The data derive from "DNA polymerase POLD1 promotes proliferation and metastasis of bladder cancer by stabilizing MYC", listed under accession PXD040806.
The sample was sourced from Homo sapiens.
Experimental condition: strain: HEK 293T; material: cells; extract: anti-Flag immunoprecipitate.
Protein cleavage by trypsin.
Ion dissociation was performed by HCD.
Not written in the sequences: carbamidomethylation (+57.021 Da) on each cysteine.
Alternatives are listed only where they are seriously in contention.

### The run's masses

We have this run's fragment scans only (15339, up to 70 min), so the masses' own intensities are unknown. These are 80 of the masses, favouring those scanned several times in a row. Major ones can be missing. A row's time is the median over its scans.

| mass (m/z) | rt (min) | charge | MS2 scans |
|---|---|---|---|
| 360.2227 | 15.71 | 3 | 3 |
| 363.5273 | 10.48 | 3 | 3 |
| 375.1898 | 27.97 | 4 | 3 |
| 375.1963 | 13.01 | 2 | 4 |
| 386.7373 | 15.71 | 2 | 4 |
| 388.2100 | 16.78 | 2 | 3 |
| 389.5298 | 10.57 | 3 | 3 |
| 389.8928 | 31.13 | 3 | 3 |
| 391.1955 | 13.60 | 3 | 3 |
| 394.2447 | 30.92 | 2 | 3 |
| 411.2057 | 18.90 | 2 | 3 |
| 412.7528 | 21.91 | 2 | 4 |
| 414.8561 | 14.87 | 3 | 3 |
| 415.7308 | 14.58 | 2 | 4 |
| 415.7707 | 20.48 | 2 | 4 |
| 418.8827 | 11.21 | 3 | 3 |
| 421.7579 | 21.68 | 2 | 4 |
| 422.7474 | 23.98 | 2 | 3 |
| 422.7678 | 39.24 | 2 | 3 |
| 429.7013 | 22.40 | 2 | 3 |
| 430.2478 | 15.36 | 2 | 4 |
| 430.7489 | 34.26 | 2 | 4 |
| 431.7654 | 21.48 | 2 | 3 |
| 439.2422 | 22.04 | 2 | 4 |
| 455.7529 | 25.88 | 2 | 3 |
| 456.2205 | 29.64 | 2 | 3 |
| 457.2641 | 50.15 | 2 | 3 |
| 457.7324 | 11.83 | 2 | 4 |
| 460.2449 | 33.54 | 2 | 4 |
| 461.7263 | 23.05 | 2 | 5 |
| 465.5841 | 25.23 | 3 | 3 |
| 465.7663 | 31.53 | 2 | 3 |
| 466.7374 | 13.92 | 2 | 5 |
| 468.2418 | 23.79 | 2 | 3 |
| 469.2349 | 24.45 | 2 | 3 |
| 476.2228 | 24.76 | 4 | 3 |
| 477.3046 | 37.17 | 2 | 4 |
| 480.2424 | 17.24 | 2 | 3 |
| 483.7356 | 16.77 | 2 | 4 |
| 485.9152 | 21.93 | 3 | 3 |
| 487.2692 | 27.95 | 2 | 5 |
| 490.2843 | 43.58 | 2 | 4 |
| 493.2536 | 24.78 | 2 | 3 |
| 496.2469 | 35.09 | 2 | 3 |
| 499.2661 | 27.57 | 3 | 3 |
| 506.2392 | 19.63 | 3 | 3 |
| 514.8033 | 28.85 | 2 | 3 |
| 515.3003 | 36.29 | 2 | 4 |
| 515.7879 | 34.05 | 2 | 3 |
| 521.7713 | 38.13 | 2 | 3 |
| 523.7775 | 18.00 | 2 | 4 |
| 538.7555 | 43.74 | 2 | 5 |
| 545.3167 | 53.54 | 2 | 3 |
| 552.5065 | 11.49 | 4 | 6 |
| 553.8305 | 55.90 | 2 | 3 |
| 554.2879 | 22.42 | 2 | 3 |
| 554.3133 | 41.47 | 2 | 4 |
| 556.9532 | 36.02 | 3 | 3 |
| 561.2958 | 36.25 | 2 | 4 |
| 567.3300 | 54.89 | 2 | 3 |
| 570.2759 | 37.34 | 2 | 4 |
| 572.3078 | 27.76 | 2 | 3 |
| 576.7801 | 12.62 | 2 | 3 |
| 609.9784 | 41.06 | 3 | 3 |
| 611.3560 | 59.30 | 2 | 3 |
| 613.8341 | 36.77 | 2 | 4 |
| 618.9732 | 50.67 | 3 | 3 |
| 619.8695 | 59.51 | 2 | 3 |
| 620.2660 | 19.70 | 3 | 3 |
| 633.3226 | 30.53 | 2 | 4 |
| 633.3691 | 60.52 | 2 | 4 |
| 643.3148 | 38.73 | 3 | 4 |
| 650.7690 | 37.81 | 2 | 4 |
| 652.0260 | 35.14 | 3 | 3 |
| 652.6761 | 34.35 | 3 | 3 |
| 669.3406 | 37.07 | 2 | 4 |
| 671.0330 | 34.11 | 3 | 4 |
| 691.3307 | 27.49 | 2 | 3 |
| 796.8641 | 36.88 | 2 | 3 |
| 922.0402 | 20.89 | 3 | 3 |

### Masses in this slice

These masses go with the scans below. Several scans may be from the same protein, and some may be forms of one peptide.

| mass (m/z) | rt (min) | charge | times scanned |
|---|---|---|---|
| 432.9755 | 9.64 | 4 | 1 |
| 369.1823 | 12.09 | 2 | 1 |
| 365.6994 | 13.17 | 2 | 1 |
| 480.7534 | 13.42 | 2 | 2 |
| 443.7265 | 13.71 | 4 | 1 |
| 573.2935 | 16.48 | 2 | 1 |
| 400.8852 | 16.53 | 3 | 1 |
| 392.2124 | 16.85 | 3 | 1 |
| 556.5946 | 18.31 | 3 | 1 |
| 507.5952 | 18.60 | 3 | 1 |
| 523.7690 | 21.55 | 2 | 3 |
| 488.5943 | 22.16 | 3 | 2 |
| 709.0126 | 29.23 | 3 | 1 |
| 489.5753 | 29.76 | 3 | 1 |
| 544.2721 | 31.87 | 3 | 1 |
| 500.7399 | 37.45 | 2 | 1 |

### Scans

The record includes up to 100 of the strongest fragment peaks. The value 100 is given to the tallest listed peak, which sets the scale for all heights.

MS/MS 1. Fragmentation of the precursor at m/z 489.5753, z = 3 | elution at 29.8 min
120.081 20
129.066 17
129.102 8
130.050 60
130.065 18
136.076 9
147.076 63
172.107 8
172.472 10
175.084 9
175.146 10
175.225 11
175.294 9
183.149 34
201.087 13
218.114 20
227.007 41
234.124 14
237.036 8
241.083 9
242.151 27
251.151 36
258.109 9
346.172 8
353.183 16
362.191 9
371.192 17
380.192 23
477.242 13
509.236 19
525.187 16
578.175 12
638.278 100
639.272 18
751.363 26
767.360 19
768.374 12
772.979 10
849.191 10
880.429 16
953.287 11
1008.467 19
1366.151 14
Sequence: LHEEEIQELQAQ, 0.99
Protein: Vimentin (VIM, P08670)
Fragment matches: [(638.28, "b5"), (147.08, "y1"), (130.05, "y1-NH3"), (251.15, "b2"), (242.15, "internal IQ"), (751.36, "b6"), (380.19, "b3"), (218.11, "y2"), (509.24, "b4"), (1008.47, "b8"), (371.19, "internal EIQ"), (129.07, "y1-H2O"), (353.18, "internal EIQ-H2O"), (201.09, "y2-NH3"), (258.11, "internal QE"), (346.17, "y3")]

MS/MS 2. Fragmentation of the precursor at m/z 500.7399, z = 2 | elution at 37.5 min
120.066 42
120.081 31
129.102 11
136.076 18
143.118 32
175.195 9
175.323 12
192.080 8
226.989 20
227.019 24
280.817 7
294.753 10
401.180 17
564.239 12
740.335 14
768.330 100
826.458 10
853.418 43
Sequence: REDYFGIT, 0.98
Protein: U4/U6 small nuclear ribonucleoprotein Prp3 (PRPF3, O43395)
Fragment matches: [(768.33, "b6"), (120.07, "y1"), (120.08, "imm(F)"), (136.08, "imm(Y)"), (401.18, "b3"), (740.34, "a6"), (564.24, "b4")]

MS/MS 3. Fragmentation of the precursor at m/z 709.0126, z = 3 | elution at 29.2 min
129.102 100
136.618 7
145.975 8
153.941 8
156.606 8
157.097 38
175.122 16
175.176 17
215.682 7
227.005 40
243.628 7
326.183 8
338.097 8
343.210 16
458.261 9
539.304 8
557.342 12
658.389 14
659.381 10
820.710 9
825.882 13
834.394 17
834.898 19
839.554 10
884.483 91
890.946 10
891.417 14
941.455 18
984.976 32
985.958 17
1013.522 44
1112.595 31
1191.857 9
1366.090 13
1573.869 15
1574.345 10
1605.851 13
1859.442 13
Sequence: GVSTLCEEHVEPETTLPAR, 0.99
Protein: Lysine-rich nucleolar protein 1 (KNOP1, Q1ED39)
Fragment matches: [(129.10, "a2"), (884.48, "y8"), (1013.52, "y9"), (157.10, "b2"), (984.98, "y17++"), (1112.60, "y10"), (834.90, "y14++ 13C"), (941.46, "y16++"), (834.39, "y14++"), (343.21, "y3"), (175.12, "y1"), (658.39, "y6"), (825.88, "y14-NH3++"), (557.34, "y5"), (458.26, "b5"), (326.18, "y3-NH3")]

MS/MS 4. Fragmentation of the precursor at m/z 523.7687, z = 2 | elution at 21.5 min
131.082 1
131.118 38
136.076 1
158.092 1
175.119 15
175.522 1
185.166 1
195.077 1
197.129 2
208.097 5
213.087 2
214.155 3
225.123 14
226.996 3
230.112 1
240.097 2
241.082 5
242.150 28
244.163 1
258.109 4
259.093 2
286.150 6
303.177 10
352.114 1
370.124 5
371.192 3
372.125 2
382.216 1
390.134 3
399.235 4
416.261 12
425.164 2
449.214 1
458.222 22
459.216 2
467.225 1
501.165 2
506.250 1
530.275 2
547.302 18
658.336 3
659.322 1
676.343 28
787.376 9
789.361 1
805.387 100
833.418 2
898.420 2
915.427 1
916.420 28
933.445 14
Sequence: LQEEMLQR, 0.99
Protein: Vimentin (VIM, P08670)
Fragment matches: [(805.39, "y6"), (916.42, "y7-NH3"), (242.15, "b2"), (676.34, "y5"), (458.22, "y7-H2O++"), (547.30, "y4"), (175.12, "y1"), (225.12, "b2-NH3"), (933.45, "y7"), (416.26, "y3"), (303.18, "y2"), (787.38, "y6-H2O"), (286.15, "y2-NH3"), (241.08, "internal EE-H2O"), (399.24, "y3-NH3"), (258.11, "internal QE"), (214.16, "a2"), (371.19, "b3"), (658.34, "y5-H2O"), (390.13, "internal EEM"), (240.10, "internal QE-H2O"), (259.09, "internal EE"), (372.13, "internal EEM-H2O"), (530.28, "y4-NH3"), (659.32, "y5-NH3"), (915.43, "y7-H2O"), (230.11, "internal QE-CO"), (467.23, "y7++"), (158.09, "y1-NH3")]

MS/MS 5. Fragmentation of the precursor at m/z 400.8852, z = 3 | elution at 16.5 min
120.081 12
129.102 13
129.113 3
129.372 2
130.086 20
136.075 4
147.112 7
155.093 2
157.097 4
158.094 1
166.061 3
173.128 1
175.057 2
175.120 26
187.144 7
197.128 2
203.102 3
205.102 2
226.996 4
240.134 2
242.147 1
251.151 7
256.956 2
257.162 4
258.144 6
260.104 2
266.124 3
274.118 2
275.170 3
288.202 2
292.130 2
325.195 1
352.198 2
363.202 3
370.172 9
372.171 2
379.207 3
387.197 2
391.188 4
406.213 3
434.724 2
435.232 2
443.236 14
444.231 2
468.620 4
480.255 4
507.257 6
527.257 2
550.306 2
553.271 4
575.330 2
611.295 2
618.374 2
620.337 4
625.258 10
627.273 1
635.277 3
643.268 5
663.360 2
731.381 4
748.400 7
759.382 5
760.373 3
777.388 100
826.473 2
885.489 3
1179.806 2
Sequence: TTIHQLTMQK, 0.99
Protein: Desmoplakin (DSP, P15924)
Fragment matches: [(130.09, "y1-NH3"), (443.24, "y7++"), (129.10, "y1-H2O"), (147.11, "y1"), (748.40, "y6"), (507.26, "y4"), (258.14, "y2-NH3"), (257.16, "y2-H2O"), (620.34, "y5"), (480.26, "internal TIHQ"), (731.38, "y6-NH3"), (406.21, "y3"), (275.17, "y2"), (379.21, "internal IHQ"), (203.10, "b2"), (352.20, "internal TIH"), (434.72, "y7-NH3++"), (435.23, "b4-H2O")]

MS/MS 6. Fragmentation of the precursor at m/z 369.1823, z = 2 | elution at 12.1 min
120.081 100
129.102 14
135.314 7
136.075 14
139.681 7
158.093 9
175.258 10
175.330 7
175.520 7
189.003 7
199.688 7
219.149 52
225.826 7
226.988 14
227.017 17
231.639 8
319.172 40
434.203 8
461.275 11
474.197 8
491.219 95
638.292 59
Sequence: VFGDGSR, 0.99
Protein: Alpha-internexin (INA, Q16352)
Fragment matches: [(120.08, "imm(F)"), (491.22, "y5"), (638.29, "y6"), (219.15, "a2"), (319.17, "y3"), (158.09, "y1-NH3"), (474.20, "y5-NH3"), (434.20, "y4")]

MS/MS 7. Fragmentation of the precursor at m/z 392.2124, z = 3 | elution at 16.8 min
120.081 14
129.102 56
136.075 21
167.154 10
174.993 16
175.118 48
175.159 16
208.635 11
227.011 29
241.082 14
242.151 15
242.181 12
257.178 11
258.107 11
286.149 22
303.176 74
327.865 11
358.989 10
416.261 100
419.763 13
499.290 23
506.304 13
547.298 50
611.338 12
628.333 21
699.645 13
Compared with scan 4, the neutral mass is about 128.09 Da heavier. The peaks in common include that scan's y1, y2, y3 and y4. Moved by the same mass: scan 4's b3 to 499.29 (b4 here).
Sequence: KLQEEMLQR, 0.99
Protein: Vimentin (VIM, P08670)
Fragment matches: [(416.26, "y3"), (303.18, "y2"), (547.30, "y4"), (175.12, "y1"), (499.29, "b4"), (286.15, "y2-NH3"), (628.33, "b5"), (242.15, "internal LQ"), (258.11, "internal QE"), (208.64, "y3++")]

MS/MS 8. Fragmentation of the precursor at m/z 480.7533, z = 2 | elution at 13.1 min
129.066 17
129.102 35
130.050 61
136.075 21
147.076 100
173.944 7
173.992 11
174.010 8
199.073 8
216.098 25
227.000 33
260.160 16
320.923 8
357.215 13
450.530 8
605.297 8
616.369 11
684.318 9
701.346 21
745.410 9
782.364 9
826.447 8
Sequence: TNEKVELQ, 0.98
Protein: Vimentin (VIM, P08670) (or a close relative)
Fragment matches: [(147.08, "y1"), (130.05, "y1-NH3"), (216.10, "b2"), (701.35, "b6"), (129.07, "y1-H2O"), (260.16, "y2"), (357.22, "internal EKV"), (616.37, "y5"), (745.41, "y6"), (684.32, "b6-NH3"), (199.07, "b2-NH3")]

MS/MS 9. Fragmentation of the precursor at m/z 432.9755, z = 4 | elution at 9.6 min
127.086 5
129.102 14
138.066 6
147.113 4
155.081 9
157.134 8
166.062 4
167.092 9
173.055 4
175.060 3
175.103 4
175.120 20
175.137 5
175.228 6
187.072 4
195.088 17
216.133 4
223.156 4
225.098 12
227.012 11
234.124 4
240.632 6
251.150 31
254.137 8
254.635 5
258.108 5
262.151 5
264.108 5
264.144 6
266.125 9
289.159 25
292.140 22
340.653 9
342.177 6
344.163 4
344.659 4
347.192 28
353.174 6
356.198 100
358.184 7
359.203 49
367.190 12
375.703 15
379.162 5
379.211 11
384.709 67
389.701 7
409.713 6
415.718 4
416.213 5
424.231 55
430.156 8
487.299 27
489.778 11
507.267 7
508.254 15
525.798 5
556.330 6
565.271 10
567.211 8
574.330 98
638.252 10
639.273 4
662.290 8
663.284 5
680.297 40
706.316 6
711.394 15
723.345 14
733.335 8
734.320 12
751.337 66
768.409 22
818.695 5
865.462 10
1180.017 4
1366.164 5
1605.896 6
Sequence: IHQEGDALPGHSKPSR, 0.99
Protein: Lysine-rich nucleolar protein 1 (KNOP1, Q1ED39)
Fragment matches: [(356.20, "y6++"), (574.33, "y5"), (384.71, "y7++"), (751.34, "b7"), (424.23, "y8-H2O++"), (359.20, "y3"), (680.30, "b6"), (251.15, "b2"), (347.19, "y6-H2O++"), (487.30, "y4"), (289.16, "y8+++"), (768.41, "y7"), (292.14, "internal PGH"), (175.12, "y1"), (195.09, "internal GH"), (711.39, "y6"), (508.25, "b4"), (375.70, "y7-H2O++"), (723.35, "a7"), (225.10, "internal HS"), (379.21, "b3"), (489.78, "y9++"), (865.46, "y8"), (565.27, "b5"), (155.08, "internal PG"), (340.65, "b6++"), (167.09, "internal GH-CO"), (266.13, "internal HQ"), (430.16, "internal QEGD"), (662.29, "b6-H2O"), (507.27, "internal PGHSK"), (342.18, "y3-NH3"), (262.15, "y2"), (258.11, "internal QE"), (127.09, "internal PG-CO"), (173.06, "internal GD"), (216.13, "internal SK"), (187.07, "internal EG"), (223.16, "a2")]

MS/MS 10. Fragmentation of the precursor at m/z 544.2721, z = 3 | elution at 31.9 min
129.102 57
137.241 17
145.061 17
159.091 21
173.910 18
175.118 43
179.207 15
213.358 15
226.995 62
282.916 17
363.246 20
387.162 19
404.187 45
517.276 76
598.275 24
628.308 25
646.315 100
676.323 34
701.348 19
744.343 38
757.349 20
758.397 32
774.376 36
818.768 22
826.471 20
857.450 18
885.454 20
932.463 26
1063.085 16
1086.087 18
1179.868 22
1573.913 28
Sequence: (+43.01)-TNEKVELQELNDR, 0.85
Protein: Vimentin (VIM, P08670) (or a close relative)
Fragment matches: [(646.32, "y5"), (517.28, "y4"), (404.19, "y3"), (175.12, "y1"), (744.34, "b6"), (774.38, "y6"), (628.31, "y5-H2O"), (598.28, "b5-NH3"), (757.35, "y6-NH3"), (387.16, "y3-NH3"), (857.45, "b7"), (145.06, "b1")]

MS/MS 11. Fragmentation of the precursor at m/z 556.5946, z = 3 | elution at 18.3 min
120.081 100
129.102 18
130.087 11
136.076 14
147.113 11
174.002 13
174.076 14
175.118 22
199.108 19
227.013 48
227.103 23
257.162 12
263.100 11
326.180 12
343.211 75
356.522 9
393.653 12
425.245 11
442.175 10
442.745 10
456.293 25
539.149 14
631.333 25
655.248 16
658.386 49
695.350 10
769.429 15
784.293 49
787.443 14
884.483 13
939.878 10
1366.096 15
Compared with scan 3, the neutral mass is about 457.25 Da lighter. Shared peaks include that scan's y1, y3, y6 and y8.
Sequence: CEEHVEPETTLPAR, 0.99
Protein: Lysine-rich nucleolar protein 1 (KNOP1, Q1ED39)
Fragment matches: [(343.21, "y3"), (784.29, "b6"), (658.39, "y6"), (456.29, "y4"), (227.10, "internal EP"), (175.12, "y1"), (199.11, "internal EP-CO"), (655.25, "b5"), (769.43, "y7-H2O"), (884.48, "y8"), (326.18, "y3-NH3"), (442.75, "y8++")]

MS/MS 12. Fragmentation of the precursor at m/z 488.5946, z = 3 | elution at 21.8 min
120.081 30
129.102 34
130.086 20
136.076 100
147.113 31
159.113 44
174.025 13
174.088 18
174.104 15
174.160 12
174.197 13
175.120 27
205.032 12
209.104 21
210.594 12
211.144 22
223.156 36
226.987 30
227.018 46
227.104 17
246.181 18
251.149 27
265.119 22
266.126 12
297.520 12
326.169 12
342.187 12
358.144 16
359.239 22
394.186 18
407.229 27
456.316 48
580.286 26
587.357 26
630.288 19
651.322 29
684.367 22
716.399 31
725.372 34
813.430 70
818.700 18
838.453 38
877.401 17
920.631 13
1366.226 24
Sequence: SVAHGQAPEMPLVK, 0.99
Protein: Lysine-rich nucleolar protein 1 (KNOP1, Q1ED39)
Fragment matches: [(456.32, "y4"), (159.11, "a2"), (129.10, "y1-H2O"), (147.11, "y1"), (716.40, "y6"), (651.32, "b7"), (407.23, "y7++"), (587.36, "y5"), (580.29, "b6"), (130.09, "y1-NH3"), (246.18, "y2"), (877.40, "b9"), (358.14, "internal PEM"), (326.17, "b7++"), (266.13, "internal AHG")]

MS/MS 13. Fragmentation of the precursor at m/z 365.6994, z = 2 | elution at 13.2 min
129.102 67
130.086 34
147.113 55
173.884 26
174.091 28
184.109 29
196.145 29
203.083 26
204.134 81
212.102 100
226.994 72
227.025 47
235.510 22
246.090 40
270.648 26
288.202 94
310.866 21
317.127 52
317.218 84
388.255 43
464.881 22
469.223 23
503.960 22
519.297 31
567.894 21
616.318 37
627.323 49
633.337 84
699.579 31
Sequence: PNMALGK, 0.99
Protein: Lysine-rich nucleolar protein 1 (KNOP1, Q1ED39)
Fragment matches: [(212.10, "b2"), (317.22, "y3"), (633.34, "y6"), (204.13, "y2"), (129.10, "y1-H2O"), (147.11, "y1"), (317.13, "internal NMA"), (388.26, "y4"), (246.09, "internal NM"), (616.32, "y6-NH3"), (130.09, "y1-NH3"), (519.30, "y5"), (184.11, "a2"), (203.08, "internal MA")]

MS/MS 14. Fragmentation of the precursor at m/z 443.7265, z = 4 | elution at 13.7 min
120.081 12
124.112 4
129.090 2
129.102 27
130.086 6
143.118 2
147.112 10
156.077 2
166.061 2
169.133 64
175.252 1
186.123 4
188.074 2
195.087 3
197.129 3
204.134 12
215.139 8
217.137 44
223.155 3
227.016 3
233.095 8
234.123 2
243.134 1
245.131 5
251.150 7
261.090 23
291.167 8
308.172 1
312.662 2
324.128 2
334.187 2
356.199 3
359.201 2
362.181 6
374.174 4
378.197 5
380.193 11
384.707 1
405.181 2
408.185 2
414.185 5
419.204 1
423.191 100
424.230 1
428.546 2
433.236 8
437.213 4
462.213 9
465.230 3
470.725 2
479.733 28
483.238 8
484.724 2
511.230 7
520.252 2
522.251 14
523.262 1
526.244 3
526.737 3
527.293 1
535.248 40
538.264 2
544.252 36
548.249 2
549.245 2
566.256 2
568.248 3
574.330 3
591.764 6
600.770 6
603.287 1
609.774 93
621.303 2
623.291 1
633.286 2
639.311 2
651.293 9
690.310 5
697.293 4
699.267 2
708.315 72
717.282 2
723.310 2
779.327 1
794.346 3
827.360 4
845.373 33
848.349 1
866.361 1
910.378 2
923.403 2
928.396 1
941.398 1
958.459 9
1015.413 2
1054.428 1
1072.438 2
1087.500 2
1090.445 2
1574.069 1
Sequence: not identified

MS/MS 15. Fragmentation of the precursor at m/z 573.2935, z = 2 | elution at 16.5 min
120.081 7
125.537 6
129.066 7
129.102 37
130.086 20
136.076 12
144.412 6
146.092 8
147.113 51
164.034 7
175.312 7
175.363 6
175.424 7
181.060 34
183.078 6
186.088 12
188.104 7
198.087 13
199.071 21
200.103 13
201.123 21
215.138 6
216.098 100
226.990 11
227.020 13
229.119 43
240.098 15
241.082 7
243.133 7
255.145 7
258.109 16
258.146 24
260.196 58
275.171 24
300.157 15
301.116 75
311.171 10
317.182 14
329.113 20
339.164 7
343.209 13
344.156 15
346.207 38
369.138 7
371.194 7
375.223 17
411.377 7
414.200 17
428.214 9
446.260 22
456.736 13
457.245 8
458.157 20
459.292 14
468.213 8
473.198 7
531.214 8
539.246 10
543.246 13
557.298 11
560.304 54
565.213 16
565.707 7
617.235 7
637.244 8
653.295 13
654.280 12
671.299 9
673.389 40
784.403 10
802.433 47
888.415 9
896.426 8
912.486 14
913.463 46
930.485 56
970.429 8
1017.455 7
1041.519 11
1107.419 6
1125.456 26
Sequence: SQQEINADIK, 0.99
Protein: Cancer/testis antigen family 45 member A2 (CT45A2, Q5DJT8) (or a close relative)
Fragment matches: [(216.10, "b2"), (301.12, "internal NAD"), (260.20, "y2"), (930.49, "y8"), (560.30, "y5"), (147.11, "y1"), (802.43, "y7"), (913.46, "y8-NH3"), (229.12, "internal DI"), (673.39, "y6"), (129.10, "y1-H2O"), (446.26, "y4"), (201.12, "internal DI-CO"), (199.07, "b2-NH3"), (130.09, "y1-NH3"), (375.22, "y3"), (414.20, "internal INAD"), (258.11, "internal QE"), (240.10, "internal QE-H2O"), (300.16, "internal ADI"), (344.16, "b3"), (912.49, "y8-H2O"), (198.09, "b2-H2O"), (186.09, "internal NA"), (1041.52, "y9-NH3"), (428.21, "internal EINA"), (188.10, "a2"), (371.19, "internal QEI"), (243.13, "internal EI"), (473.20, "b4"), (215.14, "internal EI-CO")]

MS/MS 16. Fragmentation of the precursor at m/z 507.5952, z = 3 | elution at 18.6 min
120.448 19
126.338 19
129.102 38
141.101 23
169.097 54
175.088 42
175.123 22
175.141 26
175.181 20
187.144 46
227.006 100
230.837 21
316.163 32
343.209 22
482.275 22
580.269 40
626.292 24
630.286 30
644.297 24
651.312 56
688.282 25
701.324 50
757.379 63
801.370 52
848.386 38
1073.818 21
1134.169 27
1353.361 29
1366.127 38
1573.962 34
Sequence: KQGAGDSLIAGSAMSK, 0.90
Protein: Cancer/testis antigen family 45 member A2 (CT45A2, Q5DJT8) (or a close relative)
Fragment matches: [(757.38, "b8"), (651.31, "y7"), (580.27, "y6"), (129.10, "y1-H2O"), (644.30, "b7"), (626.29, "b7-H2O")]

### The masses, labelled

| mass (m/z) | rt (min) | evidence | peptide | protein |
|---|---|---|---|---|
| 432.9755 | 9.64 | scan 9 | IHQEGDALPGHSKPSR | KNOP1 |
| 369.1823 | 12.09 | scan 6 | VFGDGSR | INA |
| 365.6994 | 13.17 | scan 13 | PNMALGK | KNOP1 |
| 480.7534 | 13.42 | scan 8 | TNEKVELQ | VIM (or a close relative) |
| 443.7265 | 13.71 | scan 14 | unlabelled | - |
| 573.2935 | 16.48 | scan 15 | SQQEINADIK | CT45A2 (or a close relative) |
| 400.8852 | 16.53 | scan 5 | TTIHQLTMQK | DSP |
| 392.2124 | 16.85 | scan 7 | KLQEEMLQR | VIM |
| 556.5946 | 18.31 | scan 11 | CEEHVEPETTLPAR | KNOP1 |
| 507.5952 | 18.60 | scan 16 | KQGAGDSLIAGSAMSK | CT45A2 (or a close relative) |
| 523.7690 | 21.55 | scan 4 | LQEEMLQR | VIM |
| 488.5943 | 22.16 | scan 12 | SVAHGQAPEMPLVK | KNOP1 |
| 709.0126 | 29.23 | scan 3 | GVSTLCEEHVEPETTLPAR | KNOP1 |
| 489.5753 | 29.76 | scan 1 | LHEEEIQELQAQ | VIM |
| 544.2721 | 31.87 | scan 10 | (+43.01)-TNEKVELQELNDR | VIM (or a close relative) |
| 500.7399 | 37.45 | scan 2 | REDYFGIT | PRPF3 |

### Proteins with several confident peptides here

- Scans 1, 4, 7, 8 and 10: 5 peptides of Vimentin (VIM, P08670). These scans cover residues 101-113, 188-196 and 237-248 of its 466 residues. 2 of the peptides could also come from a close relative.
- Scans 3, 9, 11, 12 and 13: 5 peptides of Lysine-rich nucleolar protein 1 (KNOP1, Q1ED39). These scans cover residues 52-65, 73-91, 218-233 and 400-406 of its 458 residues.
- Scans 15 and 16: 2 peptides of Cancer/testis antigen family 45 member A2 (CT45A2, Q5DJT8). These scans cover residues 39-54 and 118-127 of its 189 residues. Each could also come from a close relative.